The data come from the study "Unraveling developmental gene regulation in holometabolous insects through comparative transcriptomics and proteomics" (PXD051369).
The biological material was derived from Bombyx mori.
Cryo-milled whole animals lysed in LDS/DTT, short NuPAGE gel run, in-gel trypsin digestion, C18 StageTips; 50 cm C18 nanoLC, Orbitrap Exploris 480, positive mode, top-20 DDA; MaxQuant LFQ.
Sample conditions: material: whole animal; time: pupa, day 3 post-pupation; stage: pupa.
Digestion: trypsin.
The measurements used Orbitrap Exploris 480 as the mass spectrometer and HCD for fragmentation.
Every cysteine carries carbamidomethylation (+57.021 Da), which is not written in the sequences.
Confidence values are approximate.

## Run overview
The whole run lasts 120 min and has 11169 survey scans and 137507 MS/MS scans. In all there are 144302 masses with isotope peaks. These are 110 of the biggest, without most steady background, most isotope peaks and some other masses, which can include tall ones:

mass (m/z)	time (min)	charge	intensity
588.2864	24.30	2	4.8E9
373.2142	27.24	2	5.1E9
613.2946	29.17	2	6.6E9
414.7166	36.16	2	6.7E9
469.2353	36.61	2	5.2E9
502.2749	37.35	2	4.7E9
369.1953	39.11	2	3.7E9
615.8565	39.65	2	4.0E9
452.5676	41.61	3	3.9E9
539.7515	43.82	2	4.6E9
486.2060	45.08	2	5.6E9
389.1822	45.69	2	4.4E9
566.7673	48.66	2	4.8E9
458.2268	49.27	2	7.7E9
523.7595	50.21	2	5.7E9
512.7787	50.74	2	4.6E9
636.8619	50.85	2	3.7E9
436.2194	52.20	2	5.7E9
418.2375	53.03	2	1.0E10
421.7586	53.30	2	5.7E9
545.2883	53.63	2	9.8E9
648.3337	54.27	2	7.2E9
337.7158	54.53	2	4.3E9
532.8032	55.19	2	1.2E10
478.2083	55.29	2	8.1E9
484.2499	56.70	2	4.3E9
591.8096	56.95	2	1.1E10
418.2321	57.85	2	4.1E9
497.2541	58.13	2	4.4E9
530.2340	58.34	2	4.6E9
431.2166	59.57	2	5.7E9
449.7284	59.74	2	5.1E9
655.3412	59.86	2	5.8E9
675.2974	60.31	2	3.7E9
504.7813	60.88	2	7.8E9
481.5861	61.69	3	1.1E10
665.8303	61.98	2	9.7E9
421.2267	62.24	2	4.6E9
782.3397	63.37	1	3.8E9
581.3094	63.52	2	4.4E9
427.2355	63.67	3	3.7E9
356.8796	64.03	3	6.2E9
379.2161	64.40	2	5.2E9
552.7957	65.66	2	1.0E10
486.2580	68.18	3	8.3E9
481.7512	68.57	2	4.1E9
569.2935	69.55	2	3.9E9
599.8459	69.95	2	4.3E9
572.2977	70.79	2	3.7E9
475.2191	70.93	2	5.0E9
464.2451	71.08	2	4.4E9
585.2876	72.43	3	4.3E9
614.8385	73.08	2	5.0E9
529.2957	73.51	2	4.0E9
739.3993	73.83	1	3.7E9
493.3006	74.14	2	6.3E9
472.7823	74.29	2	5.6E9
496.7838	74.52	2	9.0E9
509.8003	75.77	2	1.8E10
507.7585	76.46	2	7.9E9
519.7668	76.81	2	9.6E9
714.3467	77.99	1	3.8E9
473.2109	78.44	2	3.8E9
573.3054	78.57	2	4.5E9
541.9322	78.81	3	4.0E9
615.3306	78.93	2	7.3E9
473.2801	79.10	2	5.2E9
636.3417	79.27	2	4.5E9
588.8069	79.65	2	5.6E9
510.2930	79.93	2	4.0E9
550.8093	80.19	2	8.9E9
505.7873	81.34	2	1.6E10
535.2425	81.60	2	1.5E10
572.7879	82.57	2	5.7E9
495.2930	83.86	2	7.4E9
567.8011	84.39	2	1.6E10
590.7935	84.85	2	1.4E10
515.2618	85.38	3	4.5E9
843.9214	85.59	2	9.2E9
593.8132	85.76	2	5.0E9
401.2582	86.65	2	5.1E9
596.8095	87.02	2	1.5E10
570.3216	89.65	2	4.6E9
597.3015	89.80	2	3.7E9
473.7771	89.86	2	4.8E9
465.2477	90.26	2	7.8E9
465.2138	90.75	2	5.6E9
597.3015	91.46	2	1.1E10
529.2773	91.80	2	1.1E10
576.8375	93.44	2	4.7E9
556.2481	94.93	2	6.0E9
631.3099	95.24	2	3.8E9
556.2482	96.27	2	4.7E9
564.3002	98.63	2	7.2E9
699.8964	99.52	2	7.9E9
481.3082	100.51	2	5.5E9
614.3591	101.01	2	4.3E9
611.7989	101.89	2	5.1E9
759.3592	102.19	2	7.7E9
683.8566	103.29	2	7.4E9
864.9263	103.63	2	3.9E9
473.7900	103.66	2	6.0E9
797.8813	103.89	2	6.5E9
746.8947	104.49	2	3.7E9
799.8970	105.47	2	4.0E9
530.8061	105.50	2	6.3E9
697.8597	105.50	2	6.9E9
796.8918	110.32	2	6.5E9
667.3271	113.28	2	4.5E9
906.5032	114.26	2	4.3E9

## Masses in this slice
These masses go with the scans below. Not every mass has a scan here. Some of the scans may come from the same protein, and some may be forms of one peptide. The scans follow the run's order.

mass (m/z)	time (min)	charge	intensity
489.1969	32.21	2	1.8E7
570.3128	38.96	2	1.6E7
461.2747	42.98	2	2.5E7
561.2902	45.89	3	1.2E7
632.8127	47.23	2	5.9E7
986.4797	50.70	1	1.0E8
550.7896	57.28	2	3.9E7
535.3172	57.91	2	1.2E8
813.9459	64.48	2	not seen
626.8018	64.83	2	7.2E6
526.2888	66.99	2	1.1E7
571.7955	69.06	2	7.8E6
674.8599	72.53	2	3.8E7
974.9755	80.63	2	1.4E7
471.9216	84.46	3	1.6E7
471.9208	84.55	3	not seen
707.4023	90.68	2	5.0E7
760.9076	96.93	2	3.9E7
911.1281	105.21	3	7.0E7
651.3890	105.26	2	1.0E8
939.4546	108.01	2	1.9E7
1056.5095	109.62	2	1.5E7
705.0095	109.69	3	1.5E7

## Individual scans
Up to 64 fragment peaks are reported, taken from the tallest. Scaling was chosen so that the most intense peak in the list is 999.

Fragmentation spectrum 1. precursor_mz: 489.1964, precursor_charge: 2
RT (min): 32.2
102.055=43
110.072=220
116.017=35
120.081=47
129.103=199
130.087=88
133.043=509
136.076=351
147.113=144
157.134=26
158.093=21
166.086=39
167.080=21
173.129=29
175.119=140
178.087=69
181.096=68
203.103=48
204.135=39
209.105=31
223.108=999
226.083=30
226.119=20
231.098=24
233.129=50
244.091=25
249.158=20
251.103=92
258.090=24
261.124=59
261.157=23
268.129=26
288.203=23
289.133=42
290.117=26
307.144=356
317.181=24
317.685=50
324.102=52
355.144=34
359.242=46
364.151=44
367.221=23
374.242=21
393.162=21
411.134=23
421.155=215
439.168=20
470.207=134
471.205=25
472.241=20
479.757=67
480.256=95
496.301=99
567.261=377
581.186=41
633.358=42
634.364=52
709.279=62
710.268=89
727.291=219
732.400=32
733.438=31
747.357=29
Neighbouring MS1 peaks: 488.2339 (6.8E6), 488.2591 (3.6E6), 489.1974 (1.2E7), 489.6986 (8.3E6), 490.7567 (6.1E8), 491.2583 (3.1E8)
Possible sequences:
  SYCPYCK (prob. 98%)
Protein: Glutaredoxin-2, mitochondrial (692940, Q2F5R3)
Interpreted peaks: 129.103 = y1-18, 130.087 = y1-17, 133.043 = immonium C(cam), 136.076 = immonium Y, 147.113 = y1, 223.108 = a2, 233.129 = int PY-28, 251.103 = b2, 258.090 = int CP, 261.124 = int PY, 289.133 = y2-18, 290.117 = y2-17, 307.144 = y2, 324.102 = int YC, 364.151 = y5^2, 411.134 = b3, 421.155 = int YCP, 470.207 = y3, 567.261 = y4, 581.186 = int CPYC, 710.268 = y5-17, 727.291 = y5

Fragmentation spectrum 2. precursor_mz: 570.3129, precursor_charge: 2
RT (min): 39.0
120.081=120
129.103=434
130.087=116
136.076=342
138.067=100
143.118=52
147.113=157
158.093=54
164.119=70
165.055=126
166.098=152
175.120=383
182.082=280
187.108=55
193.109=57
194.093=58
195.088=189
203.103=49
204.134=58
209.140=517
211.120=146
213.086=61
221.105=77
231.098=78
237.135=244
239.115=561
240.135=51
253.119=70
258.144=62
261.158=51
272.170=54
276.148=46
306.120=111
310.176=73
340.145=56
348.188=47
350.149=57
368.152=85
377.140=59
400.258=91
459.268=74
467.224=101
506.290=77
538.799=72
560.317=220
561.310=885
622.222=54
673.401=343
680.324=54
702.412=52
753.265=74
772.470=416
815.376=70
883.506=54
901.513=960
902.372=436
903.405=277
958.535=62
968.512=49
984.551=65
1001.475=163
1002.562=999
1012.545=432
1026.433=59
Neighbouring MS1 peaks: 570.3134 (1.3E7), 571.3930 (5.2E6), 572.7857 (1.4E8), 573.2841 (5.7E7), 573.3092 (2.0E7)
Possible sequences:
  HTEVITGNIR (prob. 99%)
Protein: Nucleoporin Nup43 (A0A8R1WGT8)
Interpreted peaks: 158.093 = y1-17, 175.120 = y1, 203.103 = int TE-28, 211.120 = a2, 213.086 = int TE-18, 221.105 = b2-18, 231.098 = int TE, 239.115 = b2, 350.149 = b3-18, 459.268 = y4, 467.224 = b4, 560.317 = y5, 561.310 = p-18^2, 673.401 = y6, 772.470 = y7, 883.506 = y8-18, 901.513 = y8, 984.551 = y9-18, 1002.562 = y9

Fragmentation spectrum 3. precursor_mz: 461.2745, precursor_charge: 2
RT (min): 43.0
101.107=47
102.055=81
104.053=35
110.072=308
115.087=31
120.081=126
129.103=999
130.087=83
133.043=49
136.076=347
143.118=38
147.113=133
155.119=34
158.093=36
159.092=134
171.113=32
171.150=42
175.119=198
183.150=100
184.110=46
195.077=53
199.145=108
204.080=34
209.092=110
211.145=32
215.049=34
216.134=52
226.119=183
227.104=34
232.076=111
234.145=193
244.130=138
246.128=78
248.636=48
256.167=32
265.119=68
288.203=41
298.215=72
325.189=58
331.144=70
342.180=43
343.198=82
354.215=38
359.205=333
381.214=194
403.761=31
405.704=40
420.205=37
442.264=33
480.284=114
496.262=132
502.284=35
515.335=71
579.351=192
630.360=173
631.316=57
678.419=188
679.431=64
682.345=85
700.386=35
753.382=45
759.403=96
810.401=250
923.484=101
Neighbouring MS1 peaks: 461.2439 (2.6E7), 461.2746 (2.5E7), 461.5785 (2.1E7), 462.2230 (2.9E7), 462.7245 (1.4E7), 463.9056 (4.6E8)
Possible sequences:
  DKVVVFSK (prob. 99%)
Protein: Glutaredoxin-2, mitochondrial (692940, Q2F5R3)
Interpreted peaks: 101.107 = immonium K, 120.081 = immonium F, 129.103 = y1-18, 130.087 = y1-17, 147.113 = y1, 216.134 = a2, 226.119 = b2-18, 227.104 = b2-17, 234.145 = y2, 244.130 = b2, 298.215 = int VVV, 325.189 = b3-18, 343.198 = b3, 381.214 = y3, 403.761 = y7^2, 442.264 = b4, 480.284 = y4, 579.351 = y5, 678.419 = y6
Another precursor seems to contribute: KVACIGAWHPSR, 3+, precursor 461.24. Ions: 175.119 = y1, 359.205 = y3, 496.262 = y4, 682.345 = y5, 700.386 = b7, 753.382 = y6, 810.401 = y7, 923.484 = y8

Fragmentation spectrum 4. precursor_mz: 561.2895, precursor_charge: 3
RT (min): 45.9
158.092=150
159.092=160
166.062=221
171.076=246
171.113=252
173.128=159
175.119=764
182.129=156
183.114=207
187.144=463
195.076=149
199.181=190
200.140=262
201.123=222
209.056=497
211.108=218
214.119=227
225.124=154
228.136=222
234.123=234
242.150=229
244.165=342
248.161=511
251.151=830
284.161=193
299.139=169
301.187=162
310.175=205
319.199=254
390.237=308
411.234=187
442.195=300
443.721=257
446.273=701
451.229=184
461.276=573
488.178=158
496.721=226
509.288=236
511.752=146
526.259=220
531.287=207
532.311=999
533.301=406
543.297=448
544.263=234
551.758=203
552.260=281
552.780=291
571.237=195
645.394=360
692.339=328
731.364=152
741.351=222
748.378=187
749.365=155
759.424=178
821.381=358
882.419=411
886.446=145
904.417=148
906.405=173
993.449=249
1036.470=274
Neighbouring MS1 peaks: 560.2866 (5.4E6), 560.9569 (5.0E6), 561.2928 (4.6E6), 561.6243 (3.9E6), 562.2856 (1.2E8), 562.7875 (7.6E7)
Possible sequences:
  LHPTGGEETNLAAAATK via the M+1 peak (prob. 98%)
Protein: Band 7 domain-containing protein (A0A8R2DNE4)
Interpreted peaks: 214.119 = int AAA, 248.161 = y2, 251.151 = b2, 301.187 = y3-18, 319.199 = y3, 390.237 = y4, 442.195 = int PTGGE, 461.276 = y5, 532.311 = y6, 571.237 = int PTGGEE, 645.394 = y7, 692.339 = b7, 821.381 = b8, 904.417 = b9-18, 1036.470 = b10

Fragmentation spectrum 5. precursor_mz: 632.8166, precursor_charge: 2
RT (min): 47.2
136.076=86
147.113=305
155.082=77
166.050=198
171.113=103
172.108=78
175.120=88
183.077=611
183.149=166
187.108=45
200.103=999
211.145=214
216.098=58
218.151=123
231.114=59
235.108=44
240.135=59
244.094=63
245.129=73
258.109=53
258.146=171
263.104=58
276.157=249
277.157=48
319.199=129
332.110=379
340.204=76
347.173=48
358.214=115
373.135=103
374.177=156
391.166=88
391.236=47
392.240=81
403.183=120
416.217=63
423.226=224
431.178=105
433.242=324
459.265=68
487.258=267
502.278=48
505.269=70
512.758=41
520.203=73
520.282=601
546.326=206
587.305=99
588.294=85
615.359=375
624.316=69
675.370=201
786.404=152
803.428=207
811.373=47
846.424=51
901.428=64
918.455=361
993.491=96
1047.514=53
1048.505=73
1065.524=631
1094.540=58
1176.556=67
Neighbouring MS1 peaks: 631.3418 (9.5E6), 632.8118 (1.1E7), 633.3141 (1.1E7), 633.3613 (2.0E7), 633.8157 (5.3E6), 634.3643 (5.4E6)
Possible sequences:
  AQFDQEINTAK (prob. 90%)
Protein: Band 7 domain-containing protein (A0A8R2DNE4)
Interpreted peaks: 147.113 = y1, 172.108 = a2, 183.077 = b2-17, 200.103 = b2, 216.098 = int NT, 218.151 = y2, 235.108 = int FD-28, 244.094 = int DQ, 258.109 = int QE, 263.104 = int FD, 319.199 = y3, 347.173 = b3, 373.135 = int DQE, 416.217 = y4-17, 433.242 = y4, 520.203 = int FDQE, 546.326 = y5, 588.294 = y10-18^2, 675.370 = y6, 786.404 = y7-17, 803.428 = y7, 901.428 = y8-17, 918.455 = y8, 1047.514 = y9-18, 1048.505 = y9-17, 1065.524 = y9, 1176.556 = y10-17

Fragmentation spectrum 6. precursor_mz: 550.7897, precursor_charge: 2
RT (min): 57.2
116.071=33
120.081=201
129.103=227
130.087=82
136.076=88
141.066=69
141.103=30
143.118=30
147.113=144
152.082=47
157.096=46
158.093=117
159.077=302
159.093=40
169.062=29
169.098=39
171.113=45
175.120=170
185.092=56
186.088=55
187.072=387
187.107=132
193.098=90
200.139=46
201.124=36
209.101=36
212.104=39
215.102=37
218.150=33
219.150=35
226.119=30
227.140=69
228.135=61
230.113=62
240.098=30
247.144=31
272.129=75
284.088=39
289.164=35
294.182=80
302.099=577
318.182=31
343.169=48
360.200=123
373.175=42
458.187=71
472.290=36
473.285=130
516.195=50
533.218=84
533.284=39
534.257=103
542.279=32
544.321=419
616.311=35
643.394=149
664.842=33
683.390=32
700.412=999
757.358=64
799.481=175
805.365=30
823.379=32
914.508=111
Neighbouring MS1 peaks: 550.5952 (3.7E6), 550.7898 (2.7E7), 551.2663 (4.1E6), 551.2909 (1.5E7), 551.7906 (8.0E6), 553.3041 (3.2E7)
Possible sequences:
  DADVGVALANR (prob. 99%)
Protein: Band 7 domain-containing protein (A0A8R2DNE4)
Interpreted peaks: 129.103 = int VG-28, 143.118 = int VA-28, 157.096 = int VG, 158.093 = y1-17, 159.077 = a2, 169.062 = b2-18, 171.113 = int VA, 175.120 = y1, 186.088 = int AN, 187.072 = b2, 187.107 = int DV-28, 215.102 = int DV, 228.135 = int GVA, 284.088 = b3-18, 289.164 = y2, 302.099 = b3, 360.200 = y3, 458.187 = b5, 473.285 = y4, 542.279 = p-17^2, 544.321 = y5, 643.394 = y6, 683.390 = y7-17, 700.412 = y7, 799.481 = y8, 914.508 = y9

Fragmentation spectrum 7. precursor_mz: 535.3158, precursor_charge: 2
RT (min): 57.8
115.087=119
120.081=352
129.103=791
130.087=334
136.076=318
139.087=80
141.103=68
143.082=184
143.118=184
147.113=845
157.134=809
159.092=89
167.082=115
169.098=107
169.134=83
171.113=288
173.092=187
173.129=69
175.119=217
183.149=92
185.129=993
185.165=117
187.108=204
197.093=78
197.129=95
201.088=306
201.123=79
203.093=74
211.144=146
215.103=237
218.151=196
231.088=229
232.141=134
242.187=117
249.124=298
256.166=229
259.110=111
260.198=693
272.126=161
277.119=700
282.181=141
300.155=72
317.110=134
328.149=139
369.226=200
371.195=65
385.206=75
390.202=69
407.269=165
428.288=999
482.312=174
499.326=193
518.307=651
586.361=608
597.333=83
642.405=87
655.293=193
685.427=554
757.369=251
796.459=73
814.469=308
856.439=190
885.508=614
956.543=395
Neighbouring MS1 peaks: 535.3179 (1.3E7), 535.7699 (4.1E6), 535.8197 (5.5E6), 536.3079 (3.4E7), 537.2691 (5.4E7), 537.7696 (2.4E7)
Possible sequences:
  IAAEVSAPLAK (prob. 99%)
Protein: Band 7 domain-containing protein (A0A8R2DNE4)
Interpreted peaks: 115.087 = int AA-28, 129.103 = y1-18, 130.087 = y1-17, 141.103 = int AP-28, 143.082 = int AA, 147.113 = y1, 157.134 = a2, 169.098 = int AP, 173.092 = int AE-28, 183.149 = int PL-28, 185.129 = b2, 187.108 = int VS, 201.088 = int AE, 201.123 = y2-17, 211.144 = int PL, 218.151 = y2, 256.166 = b3, 272.126 = int AAE, 282.181 = int APL, 300.155 = int AEV, 371.195 = int AAEV, 385.206 = b4, 428.288 = y4, 499.326 = y5, 586.361 = y6, 685.427 = y7, 796.459 = y8-18, 814.469 = y8, 885.508 = y9, 956.543 = y10

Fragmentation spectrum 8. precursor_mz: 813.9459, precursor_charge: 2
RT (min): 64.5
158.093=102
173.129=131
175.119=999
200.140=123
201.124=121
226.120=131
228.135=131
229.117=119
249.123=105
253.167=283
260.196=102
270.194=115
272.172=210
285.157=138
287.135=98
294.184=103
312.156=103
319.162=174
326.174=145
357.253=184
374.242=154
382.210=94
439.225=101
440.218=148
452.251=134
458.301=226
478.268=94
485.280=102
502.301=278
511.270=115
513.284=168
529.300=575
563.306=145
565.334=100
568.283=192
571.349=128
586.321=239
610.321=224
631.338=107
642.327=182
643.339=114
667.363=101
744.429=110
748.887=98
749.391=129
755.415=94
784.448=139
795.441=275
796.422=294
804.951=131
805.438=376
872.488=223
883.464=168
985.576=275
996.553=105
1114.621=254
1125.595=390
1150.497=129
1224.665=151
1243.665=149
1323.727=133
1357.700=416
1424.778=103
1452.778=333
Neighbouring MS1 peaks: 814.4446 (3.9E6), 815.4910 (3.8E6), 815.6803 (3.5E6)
Possible sequences:
  IRNEEIQIEVVER (prob. 99%)
Protein: Band 7 domain-containing protein (A0A8R2DNE4)
Interpreted peaks: 158.093 = y1-17, 175.119 = y1, 201.124 = int EV-28, 229.117 = int EV, 253.167 = b2-17, 270.194 = b2, 287.135 = y2-17, 485.280 = y4-17, 502.301 = y4, 513.284 = b4, 563.306 = b9^2, 631.338 = y5, 642.327 = b5, 744.429 = y6, 748.887 = y12-17^2, 749.391 = y12-17^2 isotope, 755.415 = b6, 804.951 = p-18^2, 805.438 = p-17^2, 872.488 = y7, 883.464 = b7, 985.576 = y8, 996.553 = b8, 1114.621 = y9, 1125.595 = b9, 1224.665 = b10, 1243.665 = y10, 1323.727 = b11, 1357.700 = y11, 1424.778 = a12, 1452.778 = b12

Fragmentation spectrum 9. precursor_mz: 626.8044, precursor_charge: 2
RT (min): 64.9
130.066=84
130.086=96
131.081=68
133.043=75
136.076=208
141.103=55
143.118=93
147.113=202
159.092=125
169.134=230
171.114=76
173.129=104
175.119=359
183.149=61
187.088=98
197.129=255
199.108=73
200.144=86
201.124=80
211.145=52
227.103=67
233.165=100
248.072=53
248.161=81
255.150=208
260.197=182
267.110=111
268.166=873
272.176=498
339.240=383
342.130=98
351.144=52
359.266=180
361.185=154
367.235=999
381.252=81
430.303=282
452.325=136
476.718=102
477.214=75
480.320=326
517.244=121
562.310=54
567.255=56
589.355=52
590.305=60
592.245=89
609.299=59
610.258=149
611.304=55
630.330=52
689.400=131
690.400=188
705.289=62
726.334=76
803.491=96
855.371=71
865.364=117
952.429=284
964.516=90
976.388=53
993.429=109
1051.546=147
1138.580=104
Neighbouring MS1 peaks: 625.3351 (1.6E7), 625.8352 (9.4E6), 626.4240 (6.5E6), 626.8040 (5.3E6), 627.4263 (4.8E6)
Possible sequences:
  WIPEDYAETK via the M+1 peak (prob. 90%)
Protein: Nucleoporin Nup43 (A0A8R1WGT8)
Interpreted peaks: 130.086 = y1-17, 136.076 = immonium Y, 147.113 = y1, 159.092 = immonium W, 248.161 = y2, 272.176 = a2, 476.718 = y8^2, 611.304 = y5, 726.334 = y6, 855.371 = y7, 952.429 = y8

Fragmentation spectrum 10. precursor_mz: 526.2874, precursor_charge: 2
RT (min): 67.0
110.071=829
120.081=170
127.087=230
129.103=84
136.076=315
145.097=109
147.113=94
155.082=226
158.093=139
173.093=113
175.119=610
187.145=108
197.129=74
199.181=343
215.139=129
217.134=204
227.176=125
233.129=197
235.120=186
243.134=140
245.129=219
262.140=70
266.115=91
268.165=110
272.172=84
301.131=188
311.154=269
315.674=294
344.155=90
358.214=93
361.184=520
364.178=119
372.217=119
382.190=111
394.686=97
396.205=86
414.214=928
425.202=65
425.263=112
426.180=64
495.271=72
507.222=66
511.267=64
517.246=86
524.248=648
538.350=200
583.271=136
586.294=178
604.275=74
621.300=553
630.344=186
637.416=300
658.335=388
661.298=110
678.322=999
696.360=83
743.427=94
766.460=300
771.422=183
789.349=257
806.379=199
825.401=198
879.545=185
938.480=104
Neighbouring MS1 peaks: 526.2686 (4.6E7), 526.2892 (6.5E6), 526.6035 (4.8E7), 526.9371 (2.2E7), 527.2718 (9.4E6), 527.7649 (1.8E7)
Possible sequences:
  ILEISAYDK (prob. 90%)
Protein: Nucleoporin Nup43 (A0A8R1WGT8)
Interpreted peaks: 129.103 = y1-18, 136.076 = immonium Y, 147.113 = y1, 199.181 = a2, 227.176 = b2, 262.140 = y2, 425.202 = y3, 583.271 = y5, 696.360 = y6, 825.401 = y7, 938.480 = y8
Another precursor seems to contribute: IYHPFIQGPYGER, 3+, precursor 526.27. Ions: 175.119 = y1, 361.184 = y3, 414.214 = b3, 511.267 = b4, 524.248 = y4, 621.300 = y5, 658.335 = b5, 678.322 = y6, 771.422 = b6, 806.379 = y7

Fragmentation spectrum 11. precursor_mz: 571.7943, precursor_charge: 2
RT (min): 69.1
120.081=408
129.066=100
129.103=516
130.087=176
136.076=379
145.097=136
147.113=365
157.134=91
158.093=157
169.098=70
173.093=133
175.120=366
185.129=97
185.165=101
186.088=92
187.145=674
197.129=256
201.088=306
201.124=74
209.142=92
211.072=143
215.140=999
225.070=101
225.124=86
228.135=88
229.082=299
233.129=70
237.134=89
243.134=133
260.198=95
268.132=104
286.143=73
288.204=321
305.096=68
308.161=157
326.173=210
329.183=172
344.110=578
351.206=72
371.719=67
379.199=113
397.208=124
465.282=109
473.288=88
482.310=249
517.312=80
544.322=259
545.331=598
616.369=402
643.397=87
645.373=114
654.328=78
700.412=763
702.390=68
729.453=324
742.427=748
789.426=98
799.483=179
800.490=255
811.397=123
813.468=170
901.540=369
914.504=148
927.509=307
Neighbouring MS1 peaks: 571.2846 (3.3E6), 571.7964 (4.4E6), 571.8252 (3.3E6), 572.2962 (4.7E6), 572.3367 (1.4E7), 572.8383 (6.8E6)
Relative to scan 6, the neutral mass is about 42.01 Da heavier. Shared peaks include scan 6's y1, y4, y5, y6, y7, y8 and y9. Shifted by that mass: that scan's b2 to 229.082, b3 to 344.110.
Possible sequences:
  [Acetyl]-DADVGVALANR (prob. 70%)
Protein: Band 7 domain-containing protein (A0A8R2DNE4), if the peptide is right
Interpreted peaks: 158.093 = y1-17, 175.120 = y1, 201.088 = a2, 211.072 = b2-18, 228.135 = int GVA, 229.082 = b2, 286.143 = int ADV, 344.110 = b3, 473.288 = y4, 544.322 = y5, 643.397 = y6, 700.412 = y7, 799.483 = y8, 914.504 = y9

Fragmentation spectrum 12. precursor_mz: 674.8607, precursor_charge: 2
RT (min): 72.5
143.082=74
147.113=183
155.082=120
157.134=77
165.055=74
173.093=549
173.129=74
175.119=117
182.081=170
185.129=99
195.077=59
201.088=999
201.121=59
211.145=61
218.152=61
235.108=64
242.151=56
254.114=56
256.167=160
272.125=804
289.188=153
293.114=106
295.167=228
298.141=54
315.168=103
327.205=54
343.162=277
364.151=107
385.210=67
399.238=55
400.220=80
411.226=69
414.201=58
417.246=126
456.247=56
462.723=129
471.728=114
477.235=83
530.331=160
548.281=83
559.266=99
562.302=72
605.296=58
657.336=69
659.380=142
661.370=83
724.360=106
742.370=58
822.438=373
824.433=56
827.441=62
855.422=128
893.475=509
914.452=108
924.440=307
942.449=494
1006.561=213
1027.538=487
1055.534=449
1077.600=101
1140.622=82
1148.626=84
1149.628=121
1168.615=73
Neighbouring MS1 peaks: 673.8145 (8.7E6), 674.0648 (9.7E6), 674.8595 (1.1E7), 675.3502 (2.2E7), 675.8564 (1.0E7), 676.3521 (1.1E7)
Possible sequences:
  AEAALAYELQAAK (prob. 99%)
Protein: Band 7 domain-containing protein (A0A8R2DNE4)
Interpreted peaks: 143.082 = int AA, 147.113 = y1, 157.134 = int AL-28, 173.093 = a2, 185.129 = int AL, 201.088 = b2, 201.121 = y2-17, 218.152 = y2, 235.108 = int AY, 242.151 = int LQ, 254.114 = b3-18, 256.167 = int AAL, 272.125 = b3, 289.188 = y3, 293.114 = int YE, 315.168 = a4, 327.205 = int AALA, 343.162 = b4, 364.151 = int AYE, 385.210 = int EAAL, 399.238 = y4-18, 400.220 = y4-17, 417.246 = y4, 456.247 = b5, 477.235 = int LAYE, 530.331 = y5, 659.380 = y6, 822.438 = y7, 893.475 = y8, 1006.561 = y9, 1077.600 = y10, 1148.626 = y11

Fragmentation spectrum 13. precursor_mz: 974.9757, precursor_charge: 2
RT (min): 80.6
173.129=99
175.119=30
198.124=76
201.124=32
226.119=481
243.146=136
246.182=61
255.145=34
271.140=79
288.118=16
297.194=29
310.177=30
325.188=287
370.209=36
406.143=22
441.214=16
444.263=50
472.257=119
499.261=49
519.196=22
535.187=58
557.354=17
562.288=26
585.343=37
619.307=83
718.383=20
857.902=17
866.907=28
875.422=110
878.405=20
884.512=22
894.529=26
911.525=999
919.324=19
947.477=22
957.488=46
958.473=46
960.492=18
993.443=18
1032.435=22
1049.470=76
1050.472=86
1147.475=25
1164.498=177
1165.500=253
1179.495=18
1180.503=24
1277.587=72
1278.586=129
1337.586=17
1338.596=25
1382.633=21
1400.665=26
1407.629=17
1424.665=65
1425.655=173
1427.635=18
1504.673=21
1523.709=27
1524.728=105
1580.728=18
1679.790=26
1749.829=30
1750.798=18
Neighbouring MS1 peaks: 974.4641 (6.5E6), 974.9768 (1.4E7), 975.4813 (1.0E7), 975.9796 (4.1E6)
Possible sequences:
  TVPQVFIN[Deamidated]GNCVGGGSDVK (prob. 75%)
  TVPQVFINGN[Deamidated]CVGGGSDVK (prob. 25%)
The fragments leave the site open.
Protein: Glutaredoxin-2, mitochondrial (692940, Q2F5R3)
Interpreted peaks under the best match: 173.129 = a2, 201.124 = b2, 246.182 = y2, 562.288 = y6, 619.307 = y7, 718.383 = y8, 878.405 = y9, 1032.435 = y11-17, 1049.470 = y11, 1050.472 = y11 isotope, 1147.475 = y12-17, 1164.498 = y12, 1165.500 = y12 isotope, 1277.587 = y13, 1407.629 = y14-17, 1424.665 = y14, 1523.709 = y15

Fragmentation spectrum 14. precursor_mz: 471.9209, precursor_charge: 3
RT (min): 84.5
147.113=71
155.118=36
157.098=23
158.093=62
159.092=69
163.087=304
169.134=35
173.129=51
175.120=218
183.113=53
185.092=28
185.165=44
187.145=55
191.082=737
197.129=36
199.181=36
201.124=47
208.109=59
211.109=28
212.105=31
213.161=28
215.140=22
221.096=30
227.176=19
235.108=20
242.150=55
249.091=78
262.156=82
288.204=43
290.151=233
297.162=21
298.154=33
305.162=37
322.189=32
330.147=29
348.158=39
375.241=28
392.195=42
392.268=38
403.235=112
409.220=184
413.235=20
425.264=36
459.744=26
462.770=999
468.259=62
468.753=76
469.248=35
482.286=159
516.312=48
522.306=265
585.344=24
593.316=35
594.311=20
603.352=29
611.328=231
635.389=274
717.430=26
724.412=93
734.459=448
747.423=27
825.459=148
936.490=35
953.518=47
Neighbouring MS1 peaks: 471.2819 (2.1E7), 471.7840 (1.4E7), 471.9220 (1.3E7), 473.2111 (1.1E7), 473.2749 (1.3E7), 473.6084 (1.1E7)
Possible sequences:
  M[Oxidation]TVLQTLEGHLR (prob. 99%)
Protein: Band 7 domain-containing protein (A0A8R2DNE4)
Interpreted peaks: 158.093 = y1-17, 175.120 = y1, 185.092 = b2-64, 221.096 = a2, 249.091 = b2, 288.204 = y2, 297.162 = y5-18^2, 330.147 = b3-18, 348.158 = b3, 413.235 = y7^2, 425.264 = y3, 468.259 = y8-18^2, 468.753 = y8-17^2, 482.286 = y4, 593.316 = y5-18, 611.328 = y5, 724.412 = y6, 825.459 = y7, 936.490 = y8-17, 953.518 = y8

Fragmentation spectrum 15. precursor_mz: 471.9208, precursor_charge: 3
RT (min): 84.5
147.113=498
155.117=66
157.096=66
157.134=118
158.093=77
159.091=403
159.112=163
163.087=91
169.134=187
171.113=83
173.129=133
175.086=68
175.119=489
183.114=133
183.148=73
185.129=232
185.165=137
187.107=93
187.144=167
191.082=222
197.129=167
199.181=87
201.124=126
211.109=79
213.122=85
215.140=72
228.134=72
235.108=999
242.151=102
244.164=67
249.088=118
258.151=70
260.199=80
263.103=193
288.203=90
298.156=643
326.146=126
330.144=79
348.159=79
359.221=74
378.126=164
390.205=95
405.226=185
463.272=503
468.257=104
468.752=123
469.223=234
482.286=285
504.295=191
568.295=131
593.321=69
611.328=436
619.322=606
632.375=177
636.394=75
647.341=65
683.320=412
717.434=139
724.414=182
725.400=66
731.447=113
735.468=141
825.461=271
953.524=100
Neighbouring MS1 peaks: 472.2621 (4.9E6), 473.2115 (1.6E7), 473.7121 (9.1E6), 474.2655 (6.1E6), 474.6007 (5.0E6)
Same precursor as scan 14 and at about the same time. Recurring here: that scan's b3, y1, y2, y4, y5, y6, y7 and y8.
Possible sequences:
  M[Oxidation]TVLQTLEGHLR (prob. 99%)
Protein: Band 7 domain-containing protein (A0A8R2DNE4)
Interpreted peaks: 158.093 = y1-17, 175.119 = y1, 249.088 = b2, 288.203 = y2, 330.144 = b3-18, 348.159 = b3, 468.257 = y8-18^2, 468.752 = y8-17^2, 482.286 = y4, 593.321 = y5-18, 611.328 = y5, 724.414 = y6, 825.461 = y7, 953.524 = y8

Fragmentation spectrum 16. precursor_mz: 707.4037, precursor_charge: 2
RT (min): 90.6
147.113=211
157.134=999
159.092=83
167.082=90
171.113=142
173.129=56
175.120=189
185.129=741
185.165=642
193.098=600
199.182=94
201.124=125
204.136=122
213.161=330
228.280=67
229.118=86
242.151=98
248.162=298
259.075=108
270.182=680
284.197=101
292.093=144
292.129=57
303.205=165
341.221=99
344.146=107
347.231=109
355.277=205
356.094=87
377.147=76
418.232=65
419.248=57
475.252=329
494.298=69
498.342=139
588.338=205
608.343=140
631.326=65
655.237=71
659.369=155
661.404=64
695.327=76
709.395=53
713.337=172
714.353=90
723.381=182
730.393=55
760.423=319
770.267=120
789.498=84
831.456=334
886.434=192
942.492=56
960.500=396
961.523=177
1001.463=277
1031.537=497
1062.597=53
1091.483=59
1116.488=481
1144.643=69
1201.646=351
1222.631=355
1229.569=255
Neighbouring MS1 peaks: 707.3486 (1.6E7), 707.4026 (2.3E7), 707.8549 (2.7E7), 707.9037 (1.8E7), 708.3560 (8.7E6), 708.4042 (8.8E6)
Possible sequences:
  VLGLAEATAIGDVGK (prob. 99%)
Protein: Band 7 domain-containing protein (A0A8R2DNE4)
Interpreted peaks: 147.113 = y1, 185.165 = a2, 204.136 = y2, 213.161 = b2, 242.151 = int GLA, 270.182 = b3, 284.197 = int LGL, 303.205 = y3, 418.232 = y4, 475.252 = y5, 588.338 = y6, 659.369 = y7, 760.423 = y8, 831.456 = y9, 942.492 = y10-18, 960.500 = y10, 1031.537 = y11, 1201.646 = y13
Another precursor seems to contribute: ALLDDYDNFVTK, 2+, precursor 707.35. Ions: 185.129 = b2, 248.162 = y2, 347.231 = y3, 494.298 = y4, 608.343 = y5, 886.434 = y7, 1001.463 = y8, 1116.488 = y9, 1229.569 = y10

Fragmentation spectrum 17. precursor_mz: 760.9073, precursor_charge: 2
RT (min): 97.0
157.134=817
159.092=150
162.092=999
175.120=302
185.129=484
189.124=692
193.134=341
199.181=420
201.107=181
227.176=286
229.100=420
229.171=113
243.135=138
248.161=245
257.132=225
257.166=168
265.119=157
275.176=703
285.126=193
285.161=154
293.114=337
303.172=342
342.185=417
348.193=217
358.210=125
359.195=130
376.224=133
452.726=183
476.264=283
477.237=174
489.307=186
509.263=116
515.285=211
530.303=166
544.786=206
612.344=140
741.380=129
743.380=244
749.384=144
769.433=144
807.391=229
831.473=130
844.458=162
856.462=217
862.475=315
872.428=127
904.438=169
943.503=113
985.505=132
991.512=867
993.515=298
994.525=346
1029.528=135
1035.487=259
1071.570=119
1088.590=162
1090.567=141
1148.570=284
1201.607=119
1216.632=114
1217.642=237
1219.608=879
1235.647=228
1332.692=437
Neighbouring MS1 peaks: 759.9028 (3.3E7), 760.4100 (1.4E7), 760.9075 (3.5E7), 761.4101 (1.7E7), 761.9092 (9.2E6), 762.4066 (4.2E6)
Possible sequences:
  ALYESGKLEPMLIG (prob. 99%)
Protein: Glutaredoxin-2, mitochondrial (692940, Q2F5R3)
Interpreted peaks: 157.134 = a2, 185.129 = b2, 189.124 = y2, 342.185 = int PML, 348.193 = b3, 477.237 = b4, 530.303 = y5, 544.786 = b10^2, 749.384 = b7, 844.458 = b8-18, 862.475 = b8, 991.512 = b9, 1201.607 = b11-18, 1219.608 = b11, 1332.692 = b12

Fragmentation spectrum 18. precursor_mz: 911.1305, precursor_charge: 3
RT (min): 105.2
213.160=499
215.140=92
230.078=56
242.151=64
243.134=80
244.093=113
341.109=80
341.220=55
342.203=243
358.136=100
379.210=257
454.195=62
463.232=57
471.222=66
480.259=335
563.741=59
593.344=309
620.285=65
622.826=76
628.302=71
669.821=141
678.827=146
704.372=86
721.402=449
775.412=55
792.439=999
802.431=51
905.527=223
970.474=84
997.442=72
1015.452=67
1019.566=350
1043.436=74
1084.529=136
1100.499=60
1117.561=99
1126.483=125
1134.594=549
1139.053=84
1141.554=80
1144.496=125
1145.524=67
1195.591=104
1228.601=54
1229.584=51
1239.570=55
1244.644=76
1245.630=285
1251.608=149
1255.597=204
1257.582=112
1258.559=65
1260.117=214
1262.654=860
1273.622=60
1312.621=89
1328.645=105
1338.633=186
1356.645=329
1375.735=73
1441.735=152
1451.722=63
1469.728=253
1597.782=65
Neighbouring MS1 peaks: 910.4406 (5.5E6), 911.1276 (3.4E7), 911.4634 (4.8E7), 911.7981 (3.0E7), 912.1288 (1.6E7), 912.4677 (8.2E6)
Possible sequences:
  VIELNERDDGNTIQDNLAQLTGFR (prob. 99%)
Protein: Glutaredoxin-2, mitochondrial (692940, Q2F5R3)
Interpreted peaks: 213.160 = b2, 215.140 = int TI, 230.078 = int DN, 242.151 = int IQ, 243.134 = int IE, 244.093 = int NE, 342.203 = b3, 358.136 = int QDN, 379.210 = y3, 463.232 = y4-17, 471.222 = int IQDN, 480.259 = y4, 593.344 = y5, 622.826 = y11-18^2, 628.302 = b11^2, 669.821 = b12-18^2, 678.827 = b12^2, 704.372 = y6-17, 721.402 = y6, 775.412 = y7-17, 792.439 = y7, 905.527 = y8, 970.474 = b17^2, 1019.566 = y9, 1084.529 = b9, 1117.561 = y10-17, 1134.594 = y10, 1139.053 = y20^2, 1141.554 = b10, 1195.591 = y21^2, 1244.644 = y11-18, 1245.630 = y11-17, 1251.608 = y22-17^2, 1255.597 = b11, 1260.117 = y22^2, 1262.654 = y11, 1328.645 = a12, 1338.633 = b12-18, 1356.645 = b12, 1375.735 = y12, 1441.735 = a13, 1451.722 = b13-18, 1469.728 = b13, 1597.782 = b14

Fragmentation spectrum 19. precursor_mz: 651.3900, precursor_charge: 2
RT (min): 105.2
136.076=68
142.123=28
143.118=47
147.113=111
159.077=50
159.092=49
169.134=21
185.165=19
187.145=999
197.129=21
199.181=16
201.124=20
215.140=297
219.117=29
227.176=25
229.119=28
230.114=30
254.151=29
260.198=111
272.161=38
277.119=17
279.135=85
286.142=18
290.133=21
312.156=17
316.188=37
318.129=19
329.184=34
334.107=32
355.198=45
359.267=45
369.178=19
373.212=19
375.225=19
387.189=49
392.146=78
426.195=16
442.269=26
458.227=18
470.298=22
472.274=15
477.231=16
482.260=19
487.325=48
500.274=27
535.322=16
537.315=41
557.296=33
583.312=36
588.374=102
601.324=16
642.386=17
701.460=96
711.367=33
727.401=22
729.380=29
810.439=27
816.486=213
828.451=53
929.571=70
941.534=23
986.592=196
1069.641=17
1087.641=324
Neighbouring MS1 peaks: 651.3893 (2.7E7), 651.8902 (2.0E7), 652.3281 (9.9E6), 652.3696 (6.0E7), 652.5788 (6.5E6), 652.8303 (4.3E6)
Possible sequences:
  TLTGLDLTQVLK (prob. 99%)
Protein: Band 7 domain-containing protein (A0A8R2DNE4)
Interpreted peaks: 147.113 = y1, 159.077 = int TG, 187.145 = a2, 197.129 = b2-18, 201.124 = int LD-28, 215.140 = b2, 229.119 = int LD, 230.114 = int TQ, 254.151 = int LTG-18, 260.198 = y2, 272.161 = int LTG, 286.142 = int GLD, 316.188 = b3, 329.184 = int TQV, 355.198 = b4-18, 359.267 = y3, 373.212 = b4, 387.189 = int TGLD, 442.269 = int LTQV, 458.227 = int DLTQ, 470.298 = y4-17, 487.325 = y4, 535.322 = y10-18^2, 583.312 = b6-18, 588.374 = y5, 601.324 = b6, 642.386 = p-18^2, 701.460 = y6, 816.486 = y7, 929.571 = y8, 986.592 = y9, 1087.641 = y10

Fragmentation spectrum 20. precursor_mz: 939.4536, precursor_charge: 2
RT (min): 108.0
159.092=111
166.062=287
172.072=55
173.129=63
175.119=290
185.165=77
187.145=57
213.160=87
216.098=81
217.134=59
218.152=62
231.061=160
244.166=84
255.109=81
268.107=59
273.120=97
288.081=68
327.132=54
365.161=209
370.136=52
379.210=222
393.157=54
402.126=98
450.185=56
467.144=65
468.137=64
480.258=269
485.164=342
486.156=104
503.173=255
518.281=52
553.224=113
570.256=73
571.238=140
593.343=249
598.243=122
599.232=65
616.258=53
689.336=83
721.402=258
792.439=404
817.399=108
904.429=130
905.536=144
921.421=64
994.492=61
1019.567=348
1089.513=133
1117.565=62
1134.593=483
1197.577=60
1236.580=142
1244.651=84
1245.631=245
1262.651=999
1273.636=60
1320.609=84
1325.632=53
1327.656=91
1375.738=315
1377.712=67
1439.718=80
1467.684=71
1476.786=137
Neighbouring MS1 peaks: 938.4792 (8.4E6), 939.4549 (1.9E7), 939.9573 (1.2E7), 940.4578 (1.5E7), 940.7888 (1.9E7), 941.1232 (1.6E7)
Against scan 18, the neutral mass is about 853.48 Da lighter. The peaks in common include that scan's y4, y5, y6, y7, y9, y10, y11 and y12. Shifted by that mass: that scan's b10 to 288.081 (b3 here), b11 to 402.126 (b4 here), b12 to 503.173 (b5 here), b13 to 616.258 (b6 here).
Possible sequences:
  DDGNTIQDNLAQLTGFR (prob. 99%)
Protein: Glutaredoxin-2, mitochondrial (692940, Q2F5R3)
Interpreted peaks: 172.072 = int GN, 175.119 = y1, 216.098 = int NT, 231.061 = b2, 255.109 = int GNT-18, 273.120 = int GNT, 288.081 = b3, 379.210 = y3, 402.126 = b4, 480.258 = y4, 485.164 = b5-18, 503.173 = b5, 593.343 = y5, 598.243 = b6-18, 599.232 = b6-17, 616.258 = b6, 721.402 = y6, 792.439 = y7, 1019.567 = y9, 1117.565 = y10-17, 1134.593 = y10, 1244.651 = y11-18, 1245.631 = y11-17, 1262.651 = y11, 1375.738 = y12, 1476.786 = y13
Another precursor seems to contribute: SGPYGMLFRPDNFVFGQSGAGNNWAK, 3+, precursor 939.78. Ions: 218.152 = y2, 689.336 = y6, 817.399 = y8, 904.429 = y9, 1089.513 = y11, 1236.580 = y12

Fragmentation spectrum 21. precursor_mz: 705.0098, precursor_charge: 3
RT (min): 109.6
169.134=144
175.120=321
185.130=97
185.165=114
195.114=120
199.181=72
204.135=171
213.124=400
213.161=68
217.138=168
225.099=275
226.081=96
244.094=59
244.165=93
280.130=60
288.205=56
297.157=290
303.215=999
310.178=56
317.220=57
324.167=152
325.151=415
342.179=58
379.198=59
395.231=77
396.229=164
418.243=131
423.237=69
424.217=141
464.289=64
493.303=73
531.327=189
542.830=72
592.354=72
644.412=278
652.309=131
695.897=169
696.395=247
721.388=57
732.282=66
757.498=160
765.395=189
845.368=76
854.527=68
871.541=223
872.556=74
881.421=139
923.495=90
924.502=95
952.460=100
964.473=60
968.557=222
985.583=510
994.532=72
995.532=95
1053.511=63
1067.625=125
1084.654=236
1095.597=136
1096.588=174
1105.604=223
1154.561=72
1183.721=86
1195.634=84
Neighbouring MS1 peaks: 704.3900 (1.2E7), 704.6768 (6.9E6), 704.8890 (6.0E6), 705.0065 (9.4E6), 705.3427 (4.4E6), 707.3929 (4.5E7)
Possible sequences:
  IMNEDELLTTACEQFLGK via the M+1 peak (prob. 90%)
Protein: Band 7 domain-containing protein (A0A8R2DNE4)
Interpreted peaks: 204.135 = y2, 217.138 = a2, 317.220 = y3, 464.289 = y4, 592.354 = y5, 721.388 = y6, 732.282 = b6, 845.368 = b7, 881.421 = y7, 952.460 = y8, 1053.511 = y9, 1154.561 = y10

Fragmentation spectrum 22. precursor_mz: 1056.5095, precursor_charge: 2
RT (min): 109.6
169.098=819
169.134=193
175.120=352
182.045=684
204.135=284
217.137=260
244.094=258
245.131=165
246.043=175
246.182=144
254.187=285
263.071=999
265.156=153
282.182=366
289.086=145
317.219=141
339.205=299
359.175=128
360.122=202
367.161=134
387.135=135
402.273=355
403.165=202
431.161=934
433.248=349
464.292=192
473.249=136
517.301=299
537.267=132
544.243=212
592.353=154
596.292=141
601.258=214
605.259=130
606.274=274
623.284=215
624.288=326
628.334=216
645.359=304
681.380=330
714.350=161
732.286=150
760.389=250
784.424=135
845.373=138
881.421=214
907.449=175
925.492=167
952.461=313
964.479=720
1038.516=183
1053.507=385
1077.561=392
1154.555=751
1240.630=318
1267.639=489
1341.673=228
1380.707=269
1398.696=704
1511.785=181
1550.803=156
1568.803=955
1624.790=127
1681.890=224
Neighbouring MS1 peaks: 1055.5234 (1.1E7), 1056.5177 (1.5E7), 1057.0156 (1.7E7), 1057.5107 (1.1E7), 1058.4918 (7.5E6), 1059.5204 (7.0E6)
Possible sequences:
  IMNEDELLTTACEQFLGK (prob. 99%)
Protein: Band 7 domain-containing protein (A0A8R2DNE4)
Interpreted peaks: 204.135 = y2, 217.137 = a2, 245.131 = b2, 317.219 = y3, 359.175 = b3, 464.292 = y4, 592.353 = y5, 732.286 = b6, 845.373 = b7, 881.421 = y7, 952.461 = y8, 1053.507 = y9, 1154.555 = y10, 1267.639 = y11, 1380.707 = y12, 1624.790 = y14

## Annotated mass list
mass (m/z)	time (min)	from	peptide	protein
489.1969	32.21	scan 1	SYCPYCK	Glutaredoxin-2, mitochondrial (Q2F5R3)
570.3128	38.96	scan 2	HTEVITGNIR	Nucleoporin Nup43 (A0A8R1WGT8)
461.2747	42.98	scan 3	DKVVVFSK	Glutaredoxin-2, mitochondrial (Q2F5R3)
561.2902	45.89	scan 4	LHPTGGEETNLAAAATK via the M+1 peak	Band 7 domain-containing protein (A0A8R2DNE4)
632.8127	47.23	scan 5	AQFDQEINTAK	Band 7 domain-containing protein (A0A8R2DNE4)
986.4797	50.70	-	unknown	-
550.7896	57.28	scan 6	DADVGVALANR	Band 7 domain-containing protein (A0A8R2DNE4)
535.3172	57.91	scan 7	IAAEVSAPLAK	Band 7 domain-containing protein (A0A8R2DNE4)
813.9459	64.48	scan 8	IRNEEIQIEVVER	Band 7 domain-containing protein (A0A8R2DNE4)
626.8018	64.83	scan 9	WIPEDYAETK via the M+1 peak	Nucleoporin Nup43 (A0A8R1WGT8)
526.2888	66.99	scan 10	ILEISAYDK	Nucleoporin Nup43 (A0A8R1WGT8)
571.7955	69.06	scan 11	[Acetyl]-DADVGVALANR (uncertain)	Band 7 domain-containing protein (A0A8R2DNE4), if the peptide is right
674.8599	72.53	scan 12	AEAALAYELQAAK	Band 7 domain-containing protein (A0A8R2DNE4)
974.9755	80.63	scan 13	TVPQVFIN[Deamidated]GNCVGGGSDVK (site uncertain)	Glutaredoxin-2, mitochondrial (Q2F5R3)
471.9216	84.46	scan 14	M[Oxidation]TVLQTLEGHLR	Band 7 domain-containing protein (A0A8R2DNE4)
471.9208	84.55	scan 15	M[Oxidation]TVLQTLEGHLR	Band 7 domain-containing protein (A0A8R2DNE4)
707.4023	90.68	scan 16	VLGLAEATAIGDVGK	Band 7 domain-containing protein (A0A8R2DNE4)
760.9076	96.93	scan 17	ALYESGKLEPMLIG	Glutaredoxin-2, mitochondrial (Q2F5R3)
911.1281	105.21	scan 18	VIELNERDDGNTIQDNLAQLTGFR	Glutaredoxin-2, mitochondrial (Q2F5R3)
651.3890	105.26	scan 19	TLTGLDLTQVLK	Band 7 domain-containing protein (A0A8R2DNE4)
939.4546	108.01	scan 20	DDGNTIQDNLAQLTGFR	Glutaredoxin-2, mitochondrial (Q2F5R3)
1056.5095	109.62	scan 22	IMNEDELLTTACEQFLGK	Band 7 domain-containing protein (A0A8R2DNE4)
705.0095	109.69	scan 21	IMNEDELLTTACEQFLGK via the M+1 peak	Band 7 domain-containing protein (A0A8R2DNE4)

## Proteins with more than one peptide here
- Scans 1, 3, 13, 17, 18 and 20: 6 peptides of Glutaredoxin-2, mitochondrial (692940, Q2F5R3). These scans cover residues 31-45 and 60-116 of its 116 residues.
- Scans 2, 9 and 10: 3 peptides of Nucleoporin Nup43 (A0A8R1WGT8). These scans cover residues 26-35, 100-108 and 180-189 of its 353 residues.
- Scans 4, 5, 6, 7, 8, 12, 14, 15, 16, 19, 21 and 22: 10 peptides of Band 7 domain-containing protein (A0A8R2DNE4). These scans cover residues 77-94, 101-112, 178-188, 224-247, 252-264, 321-335, 367-377, 406-417 and 419-435 of its 442 residues. Scan 11 may belong here too.